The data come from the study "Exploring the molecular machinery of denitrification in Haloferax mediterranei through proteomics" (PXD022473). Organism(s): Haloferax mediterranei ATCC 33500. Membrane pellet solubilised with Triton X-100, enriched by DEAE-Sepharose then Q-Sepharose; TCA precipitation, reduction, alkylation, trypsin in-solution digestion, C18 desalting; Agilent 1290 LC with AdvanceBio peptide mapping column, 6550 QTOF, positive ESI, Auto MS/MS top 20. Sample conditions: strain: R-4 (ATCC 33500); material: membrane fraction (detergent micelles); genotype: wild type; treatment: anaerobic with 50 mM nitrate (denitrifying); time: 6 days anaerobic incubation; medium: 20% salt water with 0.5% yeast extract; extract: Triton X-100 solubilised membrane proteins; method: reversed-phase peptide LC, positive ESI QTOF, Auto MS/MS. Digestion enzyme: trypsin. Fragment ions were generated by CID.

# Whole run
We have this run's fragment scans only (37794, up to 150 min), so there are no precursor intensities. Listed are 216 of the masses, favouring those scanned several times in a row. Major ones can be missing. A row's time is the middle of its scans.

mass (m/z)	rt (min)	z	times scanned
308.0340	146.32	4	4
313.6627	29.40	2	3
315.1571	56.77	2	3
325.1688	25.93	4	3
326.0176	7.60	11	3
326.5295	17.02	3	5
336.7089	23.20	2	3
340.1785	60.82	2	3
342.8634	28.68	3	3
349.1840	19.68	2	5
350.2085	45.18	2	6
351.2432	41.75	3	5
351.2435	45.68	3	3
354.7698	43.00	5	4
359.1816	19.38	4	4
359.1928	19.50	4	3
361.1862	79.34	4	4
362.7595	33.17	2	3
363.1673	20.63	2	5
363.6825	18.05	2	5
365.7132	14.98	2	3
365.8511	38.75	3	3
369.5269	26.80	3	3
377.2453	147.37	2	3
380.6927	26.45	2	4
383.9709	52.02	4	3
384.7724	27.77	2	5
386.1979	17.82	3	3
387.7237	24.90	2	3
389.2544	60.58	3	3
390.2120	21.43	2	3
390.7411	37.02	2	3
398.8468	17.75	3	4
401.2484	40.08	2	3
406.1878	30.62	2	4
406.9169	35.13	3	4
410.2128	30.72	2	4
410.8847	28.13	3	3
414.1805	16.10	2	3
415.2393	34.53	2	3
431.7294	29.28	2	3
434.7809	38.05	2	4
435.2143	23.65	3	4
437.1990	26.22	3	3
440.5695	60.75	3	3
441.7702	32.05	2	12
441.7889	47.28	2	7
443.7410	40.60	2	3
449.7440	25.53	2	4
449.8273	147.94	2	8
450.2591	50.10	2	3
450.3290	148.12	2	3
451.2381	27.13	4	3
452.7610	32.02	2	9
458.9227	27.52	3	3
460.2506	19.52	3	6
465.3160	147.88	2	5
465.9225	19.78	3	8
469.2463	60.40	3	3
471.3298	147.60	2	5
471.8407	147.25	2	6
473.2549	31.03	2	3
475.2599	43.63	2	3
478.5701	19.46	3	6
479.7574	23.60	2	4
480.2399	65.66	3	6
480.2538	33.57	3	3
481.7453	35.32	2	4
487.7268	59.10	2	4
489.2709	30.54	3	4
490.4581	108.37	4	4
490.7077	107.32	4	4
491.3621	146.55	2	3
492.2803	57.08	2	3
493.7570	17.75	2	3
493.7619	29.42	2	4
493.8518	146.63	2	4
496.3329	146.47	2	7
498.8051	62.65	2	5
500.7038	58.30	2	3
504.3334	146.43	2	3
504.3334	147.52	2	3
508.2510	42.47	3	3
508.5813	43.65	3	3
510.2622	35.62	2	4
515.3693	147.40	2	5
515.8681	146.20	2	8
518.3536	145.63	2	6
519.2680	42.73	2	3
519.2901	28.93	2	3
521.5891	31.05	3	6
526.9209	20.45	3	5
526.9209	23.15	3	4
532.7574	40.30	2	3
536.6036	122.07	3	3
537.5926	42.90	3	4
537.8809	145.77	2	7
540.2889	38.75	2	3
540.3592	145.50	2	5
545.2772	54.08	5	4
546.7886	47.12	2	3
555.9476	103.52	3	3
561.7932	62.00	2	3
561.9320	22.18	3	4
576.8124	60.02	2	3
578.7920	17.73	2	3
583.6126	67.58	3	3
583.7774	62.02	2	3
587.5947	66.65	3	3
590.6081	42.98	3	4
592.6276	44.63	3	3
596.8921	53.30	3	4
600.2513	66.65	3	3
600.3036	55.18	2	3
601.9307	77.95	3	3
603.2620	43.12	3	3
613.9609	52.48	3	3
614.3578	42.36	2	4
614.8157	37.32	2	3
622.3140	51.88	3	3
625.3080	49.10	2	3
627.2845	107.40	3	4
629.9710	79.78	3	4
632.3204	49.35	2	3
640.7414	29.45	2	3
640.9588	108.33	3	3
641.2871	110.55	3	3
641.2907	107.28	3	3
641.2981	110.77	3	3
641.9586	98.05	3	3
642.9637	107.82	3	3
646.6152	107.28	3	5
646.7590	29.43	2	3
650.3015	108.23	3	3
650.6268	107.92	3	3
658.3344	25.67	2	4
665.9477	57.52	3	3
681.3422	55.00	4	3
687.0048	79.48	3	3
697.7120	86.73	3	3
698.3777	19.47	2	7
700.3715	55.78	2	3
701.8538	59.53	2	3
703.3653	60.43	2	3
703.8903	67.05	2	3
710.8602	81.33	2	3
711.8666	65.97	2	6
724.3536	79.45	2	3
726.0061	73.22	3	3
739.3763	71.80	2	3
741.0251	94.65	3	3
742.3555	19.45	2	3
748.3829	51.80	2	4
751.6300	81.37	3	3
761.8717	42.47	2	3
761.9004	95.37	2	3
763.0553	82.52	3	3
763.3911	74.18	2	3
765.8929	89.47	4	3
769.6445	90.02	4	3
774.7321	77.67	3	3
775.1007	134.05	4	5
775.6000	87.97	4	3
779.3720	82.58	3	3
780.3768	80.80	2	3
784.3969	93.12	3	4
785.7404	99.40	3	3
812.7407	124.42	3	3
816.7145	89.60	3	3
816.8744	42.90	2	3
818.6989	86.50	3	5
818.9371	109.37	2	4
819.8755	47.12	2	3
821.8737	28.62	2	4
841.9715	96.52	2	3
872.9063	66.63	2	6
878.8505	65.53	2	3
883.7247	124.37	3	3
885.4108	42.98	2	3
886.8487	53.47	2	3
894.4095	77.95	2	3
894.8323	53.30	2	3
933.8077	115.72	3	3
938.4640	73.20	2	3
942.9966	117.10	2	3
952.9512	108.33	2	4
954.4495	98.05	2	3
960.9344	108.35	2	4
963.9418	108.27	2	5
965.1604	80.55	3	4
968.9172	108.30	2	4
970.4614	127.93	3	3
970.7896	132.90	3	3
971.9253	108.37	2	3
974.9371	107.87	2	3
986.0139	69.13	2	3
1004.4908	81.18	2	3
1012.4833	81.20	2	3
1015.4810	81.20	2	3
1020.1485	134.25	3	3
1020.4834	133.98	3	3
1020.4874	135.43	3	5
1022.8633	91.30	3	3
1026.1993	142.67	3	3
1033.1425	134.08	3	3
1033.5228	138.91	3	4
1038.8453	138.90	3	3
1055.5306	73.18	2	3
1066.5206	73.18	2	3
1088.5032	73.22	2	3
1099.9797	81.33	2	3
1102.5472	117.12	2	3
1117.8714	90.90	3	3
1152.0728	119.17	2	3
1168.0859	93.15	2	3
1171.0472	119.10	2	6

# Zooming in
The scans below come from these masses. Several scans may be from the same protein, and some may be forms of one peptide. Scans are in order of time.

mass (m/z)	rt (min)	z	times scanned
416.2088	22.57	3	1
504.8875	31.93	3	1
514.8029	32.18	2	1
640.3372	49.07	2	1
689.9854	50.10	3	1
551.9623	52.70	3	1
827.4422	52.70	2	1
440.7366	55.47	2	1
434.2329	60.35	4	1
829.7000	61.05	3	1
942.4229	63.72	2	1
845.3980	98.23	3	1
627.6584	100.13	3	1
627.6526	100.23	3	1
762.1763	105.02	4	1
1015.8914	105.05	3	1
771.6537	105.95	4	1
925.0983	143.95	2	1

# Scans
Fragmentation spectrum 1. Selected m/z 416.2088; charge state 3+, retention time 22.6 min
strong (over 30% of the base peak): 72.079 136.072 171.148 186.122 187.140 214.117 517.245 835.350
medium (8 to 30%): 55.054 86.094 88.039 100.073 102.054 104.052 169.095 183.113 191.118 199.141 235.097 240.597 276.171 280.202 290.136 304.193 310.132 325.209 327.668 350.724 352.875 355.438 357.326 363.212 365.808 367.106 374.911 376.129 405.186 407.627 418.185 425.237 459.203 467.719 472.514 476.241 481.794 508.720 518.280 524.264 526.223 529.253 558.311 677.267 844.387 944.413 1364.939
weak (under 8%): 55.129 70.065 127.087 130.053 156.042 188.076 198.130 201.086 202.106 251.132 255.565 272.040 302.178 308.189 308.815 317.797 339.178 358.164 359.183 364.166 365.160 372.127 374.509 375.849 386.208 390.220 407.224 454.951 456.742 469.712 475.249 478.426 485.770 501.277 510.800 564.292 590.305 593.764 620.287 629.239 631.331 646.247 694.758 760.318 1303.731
Possible sequences:
- NVVVGGYGHC[Carbamidomethyl]GK, 0.80
From: Adenosylhomocysteinase (sam1, I3R100), if the peptide is right
Identified fragments: y3 364.166, y8 835.350, y8²⁺ 418.185, y9²⁺ 467.719, y10²⁺ 517.245, b2 214.117, y9-NH3²⁺ 459.203, a2 186.122, imm. V 72.079

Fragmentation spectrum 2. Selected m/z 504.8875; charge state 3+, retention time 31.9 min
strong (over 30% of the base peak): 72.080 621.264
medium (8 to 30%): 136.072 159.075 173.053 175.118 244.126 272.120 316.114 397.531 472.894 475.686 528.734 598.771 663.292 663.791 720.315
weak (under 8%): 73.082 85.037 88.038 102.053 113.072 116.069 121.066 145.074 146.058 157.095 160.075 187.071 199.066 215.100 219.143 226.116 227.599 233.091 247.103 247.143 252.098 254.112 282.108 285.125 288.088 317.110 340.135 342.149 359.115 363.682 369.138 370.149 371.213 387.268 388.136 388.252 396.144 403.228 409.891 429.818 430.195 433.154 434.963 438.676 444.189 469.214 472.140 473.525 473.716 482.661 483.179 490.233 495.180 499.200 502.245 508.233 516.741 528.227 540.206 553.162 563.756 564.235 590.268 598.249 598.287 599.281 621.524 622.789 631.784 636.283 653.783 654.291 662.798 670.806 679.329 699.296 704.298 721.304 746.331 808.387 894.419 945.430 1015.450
Possible sequences:
- DGVDAYEMEDGRR, 0.99
From: Adenosylhomocysteinase (sam1, I3R100)
Identified fragments: y1 175.118, y8²⁺ 528.227, y9²⁺ 563.756, y11²⁺ 670.806, y12²⁺ 699.296, b2 173.053, b3 272.120, b6 621.264, y3-NH3 371.213, y6-NH3 746.331, b3-H2O 254.112, b4-H2O 369.138, a1 88.038, a3 244.126, precursor-NH3³⁺ 499.200, imm. V 72.080, imm. E 102.053, imm. Y 136.072, imm. V+i 73.082

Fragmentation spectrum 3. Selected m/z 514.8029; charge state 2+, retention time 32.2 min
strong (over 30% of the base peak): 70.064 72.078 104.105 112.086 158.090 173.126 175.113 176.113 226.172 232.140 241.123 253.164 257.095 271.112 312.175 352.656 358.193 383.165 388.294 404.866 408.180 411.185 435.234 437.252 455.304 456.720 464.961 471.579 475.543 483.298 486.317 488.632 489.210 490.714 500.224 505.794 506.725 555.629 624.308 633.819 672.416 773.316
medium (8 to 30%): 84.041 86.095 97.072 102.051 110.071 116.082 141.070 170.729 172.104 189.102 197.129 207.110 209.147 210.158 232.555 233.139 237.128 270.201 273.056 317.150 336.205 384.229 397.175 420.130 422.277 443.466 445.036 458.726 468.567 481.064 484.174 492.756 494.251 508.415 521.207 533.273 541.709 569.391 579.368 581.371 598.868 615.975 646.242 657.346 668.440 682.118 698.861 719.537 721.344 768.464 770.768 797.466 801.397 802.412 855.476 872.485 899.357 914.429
Possible sequences: unknown

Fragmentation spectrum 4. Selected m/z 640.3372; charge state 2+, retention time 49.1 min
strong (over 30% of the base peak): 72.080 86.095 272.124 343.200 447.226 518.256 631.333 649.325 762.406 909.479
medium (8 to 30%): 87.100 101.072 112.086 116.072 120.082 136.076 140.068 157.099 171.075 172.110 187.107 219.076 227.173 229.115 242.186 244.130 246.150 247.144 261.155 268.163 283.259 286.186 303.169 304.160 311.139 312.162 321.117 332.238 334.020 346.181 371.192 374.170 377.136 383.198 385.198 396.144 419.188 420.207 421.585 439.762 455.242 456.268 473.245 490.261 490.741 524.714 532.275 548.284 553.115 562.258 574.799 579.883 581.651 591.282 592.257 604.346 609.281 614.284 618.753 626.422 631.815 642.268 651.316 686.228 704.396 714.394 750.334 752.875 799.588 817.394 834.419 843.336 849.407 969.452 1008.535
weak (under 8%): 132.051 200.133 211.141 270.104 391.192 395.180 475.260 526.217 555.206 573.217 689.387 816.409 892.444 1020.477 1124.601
Possible sequences:
- VGDVFITTTGNR, 0.99
From: Adenosylhomocysteinase (sam1, I3R100)
Identified fragments: y3 346.181, y4 447.226, y5 548.284, y6 649.325, y7 762.406, y8 909.479, y8²⁺ 455.242, y9 1008.535, b2 157.099, b3 272.124, b4 371.192, b5 518.256, b6 631.333, y8-NH3 892.444, b7-H2O 714.394, a3 244.130, a4 343.200, precursor-NH3²⁺ 631.815, internal VF 247.144, imm. V 72.080, imm. L/I 86.095, imm. R-NH3 112.086, imm. F 120.082, imm. L/I+i 87.100

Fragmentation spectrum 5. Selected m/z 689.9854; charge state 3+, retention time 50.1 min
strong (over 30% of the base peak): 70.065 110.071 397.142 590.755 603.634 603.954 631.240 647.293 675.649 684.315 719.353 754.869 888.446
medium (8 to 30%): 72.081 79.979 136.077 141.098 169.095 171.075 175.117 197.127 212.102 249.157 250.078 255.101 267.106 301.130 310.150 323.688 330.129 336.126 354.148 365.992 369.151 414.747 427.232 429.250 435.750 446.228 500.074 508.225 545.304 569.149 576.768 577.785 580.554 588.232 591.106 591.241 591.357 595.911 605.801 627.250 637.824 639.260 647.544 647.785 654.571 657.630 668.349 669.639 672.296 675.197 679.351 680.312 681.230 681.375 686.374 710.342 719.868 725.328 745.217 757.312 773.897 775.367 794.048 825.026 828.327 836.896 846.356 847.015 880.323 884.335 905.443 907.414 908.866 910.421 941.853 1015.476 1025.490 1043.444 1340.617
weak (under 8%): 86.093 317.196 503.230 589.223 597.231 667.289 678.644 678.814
Possible sequences:
- [Carbamyl]-SEHYAPVSEHLDDVEAAR, 0.80
From: Adenosylhomocysteinase (sam1, I3R100), if the peptide is right
Identified fragments: y1 175.117, y3 317.196, y4 446.228, y5 545.304, y7 775.367, y8 888.446, y9 1025.490, y10²⁺ 577.785, y12 1340.617, y13²⁺ 719.353, y14²⁺ 754.869, b3 397.142, b5 631.240, b9 1043.444, b10²⁺ 590.755, b11²⁺ 647.293, y13-H2O²⁺ 710.342, a3 369.151, precursor-NH3³⁺ 684.315, internal DDV 330.129, imm. P 70.065, imm. V 72.081, imm. H 110.071, imm. Y 136.077

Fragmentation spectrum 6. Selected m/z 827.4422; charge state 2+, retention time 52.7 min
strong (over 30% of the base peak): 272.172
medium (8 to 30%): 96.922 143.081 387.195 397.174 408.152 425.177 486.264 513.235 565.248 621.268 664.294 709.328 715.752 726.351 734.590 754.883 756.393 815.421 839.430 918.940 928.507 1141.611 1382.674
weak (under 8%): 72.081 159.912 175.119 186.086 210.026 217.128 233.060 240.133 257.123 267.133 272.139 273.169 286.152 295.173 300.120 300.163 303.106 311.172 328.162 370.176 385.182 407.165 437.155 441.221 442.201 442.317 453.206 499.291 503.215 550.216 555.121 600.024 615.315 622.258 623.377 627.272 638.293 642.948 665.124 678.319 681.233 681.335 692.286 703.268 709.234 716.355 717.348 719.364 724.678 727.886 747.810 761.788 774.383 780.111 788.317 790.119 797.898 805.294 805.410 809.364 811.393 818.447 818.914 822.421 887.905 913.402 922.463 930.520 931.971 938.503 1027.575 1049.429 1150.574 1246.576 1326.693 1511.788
Possible sequences:
- AAGQNANVIVTEVDPR, 0.90
From: Adenosylhomocysteinase (sam1, I3R100)
Identified fragments: y1 175.119, y2 272.172, y3 387.195, y4 486.264, y5 615.315, y6 716.355, y7 815.421, y8 928.507, y9 1027.575, y10 1141.611, y12 1326.693, y13²⁺ 727.886, y14 1511.788, y14²⁺ 756.393, b2 143.081, b4 328.162, b5 442.201, b6 513.235, b8 726.351, b9 839.430, b10 938.503, b14 1382.674, y3-NH3 370.176, y13-NH3²⁺ 719.364, b5-NH3 425.177, b8-NH3 709.328, b9-NH3 822.421, b12-H2O 1150.574, a4 300.163, precursor-NH3²⁺ 818.914, internal GQ 186.086, internal AGQ 257.123, imm. V 72.081

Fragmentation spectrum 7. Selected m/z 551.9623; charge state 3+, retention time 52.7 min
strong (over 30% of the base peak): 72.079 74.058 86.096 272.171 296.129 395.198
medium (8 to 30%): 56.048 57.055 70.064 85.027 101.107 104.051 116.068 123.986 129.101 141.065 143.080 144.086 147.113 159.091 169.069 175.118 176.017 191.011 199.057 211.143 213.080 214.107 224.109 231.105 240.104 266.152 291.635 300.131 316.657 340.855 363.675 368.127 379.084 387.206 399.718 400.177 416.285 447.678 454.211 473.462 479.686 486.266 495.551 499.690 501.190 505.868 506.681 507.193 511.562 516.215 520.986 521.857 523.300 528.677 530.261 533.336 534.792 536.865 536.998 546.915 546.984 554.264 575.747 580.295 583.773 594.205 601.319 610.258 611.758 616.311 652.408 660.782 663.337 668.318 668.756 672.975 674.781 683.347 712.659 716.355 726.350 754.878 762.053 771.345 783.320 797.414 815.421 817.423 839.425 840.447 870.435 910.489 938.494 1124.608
Same neutral mass as scan 6, in a different charge state and at about the same time. Recurring here: scan 6's b8, b9, b10, y1, y2, y4, y6 and y7.
Possible sequences:
- AAGQNANVIVTEVDPR, 0.99
From: Adenosylhomocysteinase (sam1, I3R100)
Identified fragments: y1 175.118, y2 272.171, y4 486.266, y6 716.355, y7 815.421, b2 143.080, b8 726.350, b9 839.425, b10 938.494, y7-H2O 797.414, y8-H2O 910.489, b7-NH3 610.258, internal GQN 300.131, imm. P 70.064, imm. V 72.079, imm. L/I 86.096

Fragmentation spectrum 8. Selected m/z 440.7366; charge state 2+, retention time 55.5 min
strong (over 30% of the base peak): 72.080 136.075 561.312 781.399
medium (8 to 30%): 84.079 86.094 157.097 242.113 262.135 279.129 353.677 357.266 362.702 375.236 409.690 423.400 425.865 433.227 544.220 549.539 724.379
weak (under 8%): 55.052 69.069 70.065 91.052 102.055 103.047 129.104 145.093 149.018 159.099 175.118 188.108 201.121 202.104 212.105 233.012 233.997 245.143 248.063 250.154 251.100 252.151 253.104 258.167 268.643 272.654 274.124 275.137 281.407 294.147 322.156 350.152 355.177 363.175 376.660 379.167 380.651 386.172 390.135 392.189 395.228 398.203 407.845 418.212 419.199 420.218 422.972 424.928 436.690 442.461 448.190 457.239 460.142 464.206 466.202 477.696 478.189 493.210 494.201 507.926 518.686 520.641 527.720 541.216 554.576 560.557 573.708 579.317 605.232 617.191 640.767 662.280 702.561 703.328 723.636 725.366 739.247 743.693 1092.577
Possible sequences:
- VGYWSLR, 0.99
From: Dolichyl-phosphate-mannose-protein mannosyltransferase (HFX_1543, I3R4U0)
Identified fragments: y1 175.118, y3 375.236, y4 561.312, y5 724.379, y6 781.399, b2 157.097, a2 129.104, internal GYWS 494.201, imm. V 72.080, imm. L/I 86.094, imm. Y 136.075

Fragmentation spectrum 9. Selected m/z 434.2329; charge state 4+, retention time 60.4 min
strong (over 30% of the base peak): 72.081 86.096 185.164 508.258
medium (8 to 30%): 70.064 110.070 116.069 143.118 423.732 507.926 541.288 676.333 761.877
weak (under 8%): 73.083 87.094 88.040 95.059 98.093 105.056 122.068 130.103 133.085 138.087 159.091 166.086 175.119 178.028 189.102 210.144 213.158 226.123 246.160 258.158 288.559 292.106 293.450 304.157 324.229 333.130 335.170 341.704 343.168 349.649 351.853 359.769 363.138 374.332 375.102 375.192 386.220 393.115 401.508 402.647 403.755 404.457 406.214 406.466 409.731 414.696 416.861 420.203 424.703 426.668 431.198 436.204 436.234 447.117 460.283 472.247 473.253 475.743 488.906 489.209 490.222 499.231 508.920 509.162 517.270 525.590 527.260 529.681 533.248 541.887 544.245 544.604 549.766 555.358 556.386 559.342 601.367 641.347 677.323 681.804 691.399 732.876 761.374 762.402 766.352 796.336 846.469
Possible sequences:
- LVGLGDRPLHWDEAR, 0.99
From: Dolichyl-phosphate-mannose-protein mannosyltransferase (HFX_1543, I3R4U0)
Identified fragments: y1 175.119, y2 246.160, y3 375.192, y4 490.222, y11²⁺ 676.333, y12²⁺ 732.876, y13²⁺ 761.374, y13³⁺ 507.926, b2 213.158, y6-NH3 796.336, a2 185.164, imm. P 70.064, imm. V 72.081, imm. L/I 86.096, imm. D 88.040, imm. H 110.070, imm. W 159.091, imm. V+i 73.083, y13²⁺+i 761.877

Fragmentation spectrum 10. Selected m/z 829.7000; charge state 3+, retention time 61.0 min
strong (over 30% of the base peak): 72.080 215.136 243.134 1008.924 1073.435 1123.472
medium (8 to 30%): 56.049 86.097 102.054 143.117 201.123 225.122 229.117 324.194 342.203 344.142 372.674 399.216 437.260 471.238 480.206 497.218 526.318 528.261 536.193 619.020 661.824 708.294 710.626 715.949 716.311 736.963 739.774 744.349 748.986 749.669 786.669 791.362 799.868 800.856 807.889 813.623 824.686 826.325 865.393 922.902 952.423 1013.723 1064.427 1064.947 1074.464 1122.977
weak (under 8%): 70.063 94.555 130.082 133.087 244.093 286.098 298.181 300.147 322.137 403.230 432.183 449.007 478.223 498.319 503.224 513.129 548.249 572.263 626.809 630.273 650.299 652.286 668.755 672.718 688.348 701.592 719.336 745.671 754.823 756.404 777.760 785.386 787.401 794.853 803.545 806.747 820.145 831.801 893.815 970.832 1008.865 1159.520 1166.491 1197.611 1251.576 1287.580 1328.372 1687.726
Possible sequences:
- ELVEN[Deamidated]GDEYDAGVHDVPDELDR, 0.98
From: Adenosylhomocysteinase (sam1, I3R100)
Identified fragments: y3 403.230, y6 744.349, y6²⁺ 372.674, y9²⁺ 548.249, y11 1251.576, y12²⁺ 661.824, y13²⁺ 719.336, y14²⁺ 800.856, y15²⁺ 865.393, y16²⁺ 922.902, y18²⁺ 1008.924, y19²⁺ 1073.435, y20²⁺ 1122.977, y20³⁺ 748.986, b2 243.134, b3 342.203, b4 471.238, y5-NH3 630.273, y19-H2O²⁺ 1064.427, y19-NH3²⁺ 1064.947, b2-H2O 225.122, b3-H2O 324.194, a1 102.054, a2 215.136, internal VE-CO 201.123, internal VE 229.117, internal DAG 244.093, internal VEN[Deamidated] 344.142, imm. P 70.063, imm. V 72.080, imm. L/I 86.097

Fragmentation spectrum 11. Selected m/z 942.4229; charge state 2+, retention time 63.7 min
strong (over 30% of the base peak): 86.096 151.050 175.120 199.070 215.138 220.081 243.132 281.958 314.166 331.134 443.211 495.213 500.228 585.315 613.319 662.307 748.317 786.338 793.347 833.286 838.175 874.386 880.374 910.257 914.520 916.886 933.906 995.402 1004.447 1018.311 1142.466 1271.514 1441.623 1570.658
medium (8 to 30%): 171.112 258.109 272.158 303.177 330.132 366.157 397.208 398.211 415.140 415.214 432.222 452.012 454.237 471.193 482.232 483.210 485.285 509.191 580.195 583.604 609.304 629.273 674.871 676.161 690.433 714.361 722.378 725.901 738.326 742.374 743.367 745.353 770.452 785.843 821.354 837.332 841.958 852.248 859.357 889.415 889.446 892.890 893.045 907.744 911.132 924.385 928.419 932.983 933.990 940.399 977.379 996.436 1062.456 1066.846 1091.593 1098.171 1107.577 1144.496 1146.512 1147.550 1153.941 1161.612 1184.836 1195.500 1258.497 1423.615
Possible sequences:
- LEAEGIEFDSMTEEQR, 0.99
From: Adenosylhomocysteinase (sam1, I3R100)
Identified fragments: y1 175.120, y2 303.177, y3 432.222, y5 662.307, y6 793.347, y7 880.374, y8 995.402, y9 1142.466, y10 1271.514, y12 1441.623, y13 1570.658, y13²⁺ 785.843, y14²⁺ 821.354, b2 243.132, b3 314.166, b4 443.211, b5 500.228, b6 613.319, b7 742.374, b8 889.415, b9 1004.447, y8-H2O 977.379, y12-H2O 1423.615, b5-H2O 482.232, a2 215.138, a4 415.214, a7 714.361, precursor-NH3²⁺ 933.906, internal GI 171.112, internal EQ 258.109, imm. L/I 86.096

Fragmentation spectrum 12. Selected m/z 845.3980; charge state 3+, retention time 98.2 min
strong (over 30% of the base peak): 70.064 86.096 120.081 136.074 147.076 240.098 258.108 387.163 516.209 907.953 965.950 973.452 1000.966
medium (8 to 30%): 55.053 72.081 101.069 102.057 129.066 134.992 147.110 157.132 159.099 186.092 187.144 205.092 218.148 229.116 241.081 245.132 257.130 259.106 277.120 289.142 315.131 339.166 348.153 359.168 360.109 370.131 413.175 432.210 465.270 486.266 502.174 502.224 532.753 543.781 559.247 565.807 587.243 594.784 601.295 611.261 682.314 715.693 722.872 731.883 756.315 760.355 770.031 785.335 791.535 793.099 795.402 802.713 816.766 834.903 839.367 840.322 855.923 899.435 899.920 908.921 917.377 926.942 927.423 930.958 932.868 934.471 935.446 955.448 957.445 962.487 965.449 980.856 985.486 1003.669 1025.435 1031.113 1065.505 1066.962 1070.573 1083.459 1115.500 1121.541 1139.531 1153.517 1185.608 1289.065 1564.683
Possible sequences:
- EQFEADQPFAGEVIGMAMHVEAK, 0.90
From: Adenosylhomocysteinase (sam1, I3R100)
Identified fragments: y2 218.148, y9 973.452, y10²⁺ 543.781, y11 1185.608, y15²⁺ 795.402, y17²⁺ 907.953, y18²⁺ 965.449, y19²⁺ 1000.966, y20²⁺ 1065.505, b2 258.108, y9-H2O 955.448, y16-H2O²⁺ 834.903, y17-NH3²⁺ 899.435, b2-H2O 240.098, b2-NH3 241.081, b3-H2O 387.163, b4-H2O 516.209, b5-H2O 587.243, internal ADQ 315.131, internal FEA 348.153, internal PFAGEV 601.295, imm. P 70.064, imm. V 72.081, imm. L/I 86.096, imm. F 120.081, y18²⁺+i 965.950

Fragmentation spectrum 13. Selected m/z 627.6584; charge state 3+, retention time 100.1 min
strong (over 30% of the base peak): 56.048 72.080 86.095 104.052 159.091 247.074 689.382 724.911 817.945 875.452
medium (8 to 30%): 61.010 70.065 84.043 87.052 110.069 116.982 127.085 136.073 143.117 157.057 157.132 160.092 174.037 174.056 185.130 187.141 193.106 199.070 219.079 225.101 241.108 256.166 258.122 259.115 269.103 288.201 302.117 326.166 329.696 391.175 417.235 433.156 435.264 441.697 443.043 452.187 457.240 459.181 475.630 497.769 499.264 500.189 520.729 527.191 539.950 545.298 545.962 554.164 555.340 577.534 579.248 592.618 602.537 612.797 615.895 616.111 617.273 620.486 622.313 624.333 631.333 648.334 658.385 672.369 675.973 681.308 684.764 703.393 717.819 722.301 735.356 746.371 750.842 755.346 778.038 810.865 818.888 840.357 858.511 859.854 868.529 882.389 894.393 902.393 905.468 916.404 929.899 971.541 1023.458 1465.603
Possible sequences:
- MDWALQHMPILQELR, 0.99
From: Adenosylhomocysteinase (sam1, I3R100)
Identified fragments: y2 288.201, y4 545.298, y5 658.385, y5²⁺ 329.696, y7 868.529, y11²⁺ 689.382, y12²⁺ 724.911, y13²⁺ 817.945, y14²⁺ 875.452, b2 247.074, b3 433.156, b5 617.273, b7 882.389, b7²⁺ 441.697, y10-NH3²⁺ 624.333, a2 219.079, internal WALQ 499.264, imm. P 70.065, imm. L/I 86.095, imm. M 104.052, imm. H 110.069, imm. W 159.091

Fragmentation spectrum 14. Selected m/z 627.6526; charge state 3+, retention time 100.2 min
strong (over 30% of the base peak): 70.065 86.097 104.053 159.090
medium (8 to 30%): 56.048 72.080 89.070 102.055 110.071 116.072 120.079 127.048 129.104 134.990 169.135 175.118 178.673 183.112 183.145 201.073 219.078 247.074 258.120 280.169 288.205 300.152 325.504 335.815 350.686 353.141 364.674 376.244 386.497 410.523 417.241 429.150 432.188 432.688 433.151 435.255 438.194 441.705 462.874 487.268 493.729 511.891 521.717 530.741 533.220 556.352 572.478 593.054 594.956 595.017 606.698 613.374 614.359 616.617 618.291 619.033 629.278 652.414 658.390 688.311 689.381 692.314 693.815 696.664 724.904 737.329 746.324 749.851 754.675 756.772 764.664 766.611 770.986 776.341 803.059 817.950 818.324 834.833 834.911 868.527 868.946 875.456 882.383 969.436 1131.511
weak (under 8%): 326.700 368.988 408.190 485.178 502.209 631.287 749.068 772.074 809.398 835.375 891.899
Same precursor as scan 13 and at about the same time. The peaks in common include that scan's b7²⁺, y2, y5, y7, y11²⁺, y12²⁺, y13²⁺ and y14²⁺.
Possible sequences:
- MDWALQHMPILQELR, 0.99
From: Adenosylhomocysteinase (sam1, I3R100)
Identified fragments: y1 175.118, y2 288.205, y3 417.241, y5 658.390, y7 868.527, y11²⁺ 689.381, y12²⁺ 724.904, y13²⁺ 817.950, y14²⁺ 875.456, b2 247.074, b3 433.151, b7 882.383, b7²⁺ 441.705, b7-H2O²⁺ 432.688, a2 219.078, imm. P 70.065, imm. L/I 86.097, imm. E 102.055, imm. M 104.053, imm. H 110.071, imm. W 159.090

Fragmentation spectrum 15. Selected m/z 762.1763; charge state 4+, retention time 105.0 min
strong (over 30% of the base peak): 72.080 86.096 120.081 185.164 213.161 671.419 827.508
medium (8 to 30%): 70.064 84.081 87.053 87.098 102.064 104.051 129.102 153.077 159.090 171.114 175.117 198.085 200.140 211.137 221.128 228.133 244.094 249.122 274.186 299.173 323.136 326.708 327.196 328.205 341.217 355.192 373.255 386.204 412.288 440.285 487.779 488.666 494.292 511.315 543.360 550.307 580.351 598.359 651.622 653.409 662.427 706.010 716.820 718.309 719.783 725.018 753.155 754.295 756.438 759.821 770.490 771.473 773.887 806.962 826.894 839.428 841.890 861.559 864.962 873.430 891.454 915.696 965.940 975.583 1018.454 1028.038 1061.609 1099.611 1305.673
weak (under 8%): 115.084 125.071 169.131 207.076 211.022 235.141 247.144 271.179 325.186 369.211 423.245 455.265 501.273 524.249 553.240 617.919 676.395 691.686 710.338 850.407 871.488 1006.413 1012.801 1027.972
Possible sequences:
- LVNLASPIALGHPVEVMDQSFGVQAVVVR, 0.99
From: Adenosylhomocysteinase (sam1, I3R100)
Identified fragments: y1 175.117, y2 274.186, y3 373.255, y5 543.360, y6 671.419, y7 770.490, y8 827.508, y10 1061.609, b2 213.161, b3 327.196, b4 440.285, b5 511.315, b6 598.359, b15²⁺ 756.438, b17²⁺ 871.488, b5-NH3 494.292, b6-H2O 580.351, b10-NH3 975.583, b20-NH3²⁺ 1028.038, a2 185.164, a4 412.288, internal LG 171.114, internal NL-CO 200.140, internal NL 228.133, internal DQ 244.094, internal NLA 299.173, internal LASP 369.211, internal NLAS 386.204, imm. P 70.064, imm. V 72.080, imm. L/I 86.096, imm. M 104.051, imm. F 120.081

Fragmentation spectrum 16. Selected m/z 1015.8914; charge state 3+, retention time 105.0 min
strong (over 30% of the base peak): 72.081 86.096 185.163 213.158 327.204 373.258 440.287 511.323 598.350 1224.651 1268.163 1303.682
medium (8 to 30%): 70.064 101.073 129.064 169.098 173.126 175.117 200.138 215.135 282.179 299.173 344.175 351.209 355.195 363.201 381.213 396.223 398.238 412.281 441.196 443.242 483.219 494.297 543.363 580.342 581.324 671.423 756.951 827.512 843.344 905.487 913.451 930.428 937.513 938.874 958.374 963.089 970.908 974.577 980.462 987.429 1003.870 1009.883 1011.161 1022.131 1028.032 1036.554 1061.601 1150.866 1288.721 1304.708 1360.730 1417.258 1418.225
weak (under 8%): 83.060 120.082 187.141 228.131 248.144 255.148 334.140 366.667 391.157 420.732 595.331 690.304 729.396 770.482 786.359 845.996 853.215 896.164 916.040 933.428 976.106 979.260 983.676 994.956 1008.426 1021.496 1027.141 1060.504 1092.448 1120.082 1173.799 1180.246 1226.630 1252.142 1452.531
The same neutral mass as scan 15, at another charge and at about the same time. Shared peaks include scan 15's b6, y1, y3, y5, y6, y7, y8 and y10.
Possible sequences:
- LVNLASPIALGHPVEVMDQSFGVQAVVVR, 0.99
From: Adenosylhomocysteinase (sam1, I3R100)
Identified fragments: y1 175.117, y3 373.258, y5 543.363, y6 671.423, y7 770.482, y8 827.512, y9 974.577, y10 1061.601, y11²⁺ 595.331, y12 1304.708, y23²⁺ 1224.651, y24²⁺ 1268.163, y25²⁺ 1303.682, y27²⁺ 1417.258, b2 213.158, b3 327.204, b4 440.287, b5 511.323, b6 598.350, b20²⁺ 1036.554, b24²⁺ 1252.142, b5-NH3 494.297, b6-H2O 580.342, b6-NH3 581.324, b20-NH3²⁺ 1028.032, a2 185.163, precursor-H2O³⁺ 1009.883, internal PIA 282.179, internal NLA 299.173, internal VNLA 398.238, imm. P 70.064, imm. V 72.081, imm. L/I 86.096, imm. F 120.082

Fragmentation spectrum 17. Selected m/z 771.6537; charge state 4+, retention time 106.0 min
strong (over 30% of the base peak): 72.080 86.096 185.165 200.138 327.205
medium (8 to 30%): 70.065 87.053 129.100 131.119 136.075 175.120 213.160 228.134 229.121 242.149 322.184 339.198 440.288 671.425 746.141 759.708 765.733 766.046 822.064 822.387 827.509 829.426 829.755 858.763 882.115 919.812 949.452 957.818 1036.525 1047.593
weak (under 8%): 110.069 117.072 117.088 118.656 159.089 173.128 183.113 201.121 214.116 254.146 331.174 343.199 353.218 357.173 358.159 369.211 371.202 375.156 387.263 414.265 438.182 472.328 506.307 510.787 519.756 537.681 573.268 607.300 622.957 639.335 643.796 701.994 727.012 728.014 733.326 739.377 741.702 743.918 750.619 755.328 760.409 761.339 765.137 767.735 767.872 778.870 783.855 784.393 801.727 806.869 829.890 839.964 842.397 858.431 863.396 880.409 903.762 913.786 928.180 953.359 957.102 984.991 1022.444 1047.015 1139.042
Possible sequences:
- LVNLASPIALGHPVEVMDQSFGVQAVVVR, carrying a calcium ion in place of two protons (+37.947 Da) at an undetermined site, 0.40
From: Adenosylhomocysteinase (sam1, I3R100), if the peptide is right
Identified fragments: y1 175.120, y4 472.328, y6 671.425, y8 827.509, y8²⁺ 414.265, y17²⁺ 949.452, y23³⁺ 829.426, y24³⁺ 858.431, y25³⁺ 882.115, y26³⁺ 919.812, y27³⁺ 957.818, b2 213.160, b3 327.205, b4 440.288, y15-H2O²⁺ 842.397, b20-NH3²⁺ 1047.015, a2 185.165, internal ALG 242.149, imm. P 70.065, imm. V 72.080, imm. L/I 86.096, imm. H 110.069, y23³⁺+i 829.755, y24³⁺+i 858.763

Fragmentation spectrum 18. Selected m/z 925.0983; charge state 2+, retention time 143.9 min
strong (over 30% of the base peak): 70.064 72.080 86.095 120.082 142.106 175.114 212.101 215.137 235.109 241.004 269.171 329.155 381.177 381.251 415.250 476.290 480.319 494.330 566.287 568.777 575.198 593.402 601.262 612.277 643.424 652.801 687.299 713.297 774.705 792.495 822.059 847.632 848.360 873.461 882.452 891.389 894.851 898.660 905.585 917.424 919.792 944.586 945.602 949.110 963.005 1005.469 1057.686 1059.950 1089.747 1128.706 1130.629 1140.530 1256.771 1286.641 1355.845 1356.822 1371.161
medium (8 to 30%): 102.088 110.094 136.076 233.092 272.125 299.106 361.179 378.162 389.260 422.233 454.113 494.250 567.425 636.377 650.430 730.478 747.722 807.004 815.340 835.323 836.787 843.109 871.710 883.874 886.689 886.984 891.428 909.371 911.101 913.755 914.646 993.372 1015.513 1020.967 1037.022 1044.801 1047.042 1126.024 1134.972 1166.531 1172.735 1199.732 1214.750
Possible sequences:
- LPVALVGAALPLVSLLFR, 0.90
From: Dolichyl-phosphate-mannose-protein mannosyltransferase (HFX_1543, I3R4U0)
Identified fragments: y8 944.586, y9 1057.686, y10 1128.706, y11 1199.732, y12 1256.771, y13 1355.845, b4 381.251, b5 494.330, b6 593.402, b7 650.430, b9 792.495, b10 905.585, internal PVALV 480.319, imm. P 70.064, imm. V 72.080, imm. L/I 86.095, imm. F 120.082

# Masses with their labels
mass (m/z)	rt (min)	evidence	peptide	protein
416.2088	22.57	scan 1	NVVVGGYGHC[Carbamidomethyl]GK (uncertain)	sam1, if the peptide is right
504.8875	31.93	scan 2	DGVDAYEMEDGRR	sam1
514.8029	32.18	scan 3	not assigned	-
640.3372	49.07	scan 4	VGDVFITTTGNR	sam1
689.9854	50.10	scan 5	[Carbamyl]-SEHYAPVSEHLDDVEAAR (uncertain)	sam1, if the peptide is right
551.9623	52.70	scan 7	AAGQNANVIVTEVDPR	sam1
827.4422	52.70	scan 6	AAGQNANVIVTEVDPR	sam1
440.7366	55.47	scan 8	VGYWSLR	Dolichyl-phosphate-mannose-protein mannosyltransferase (I3R4U0)
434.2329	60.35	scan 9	LVGLGDRPLHWDEAR	Dolichyl-phosphate-mannose-protein mannosyltransferase (I3R4U0)
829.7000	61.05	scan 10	ELVEN[Deamidated]GDEYDAGVHDVPDELDR	sam1
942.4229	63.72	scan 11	LEAEGIEFDSMTEEQR	sam1
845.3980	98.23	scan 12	EQFEADQPFAGEVIGMAMHVEAK	sam1
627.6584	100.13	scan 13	MDWALQHMPILQELR	sam1
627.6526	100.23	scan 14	MDWALQHMPILQELR	sam1
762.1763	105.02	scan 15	LVNLASPIALGHPVEVMDQSFGVQAVVVR	sam1
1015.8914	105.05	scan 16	LVNLASPIALGHPVEVMDQSFGVQAVVVR	sam1
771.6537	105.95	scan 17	LVNLASPIALGHPVEVMDQSFGVQAVVVR, carrying a calcium ion in place of two protons (+37.947 Da) at an undetermined site (only a guess)	sam1, if the peptide is right
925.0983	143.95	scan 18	LPVALVGAALPLVSLLFR	Dolichyl-phosphate-mannose-protein mannosyltransferase (I3R4U0)

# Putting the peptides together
- Scans 2, 4, 6, 7, 10, 11, 12, 13, 14, 15 and 16: 8 peptides of Adenosylhomocysteinase (sam1, I3R100). These scans cover residues 26-63, 234-249, 270-281, 325-337, 346-396 and 403-418 of its 428 residues. Scans 1, 5 and 17 may belong here too.
- Scans 8, 9 and 18: 3 peptides of Dolichyl-phosphate-mannose-protein mannosyltransferase (HFX_1543, I3R4U0). These scans cover residues 29-50 and 88-105 of its 547 residues.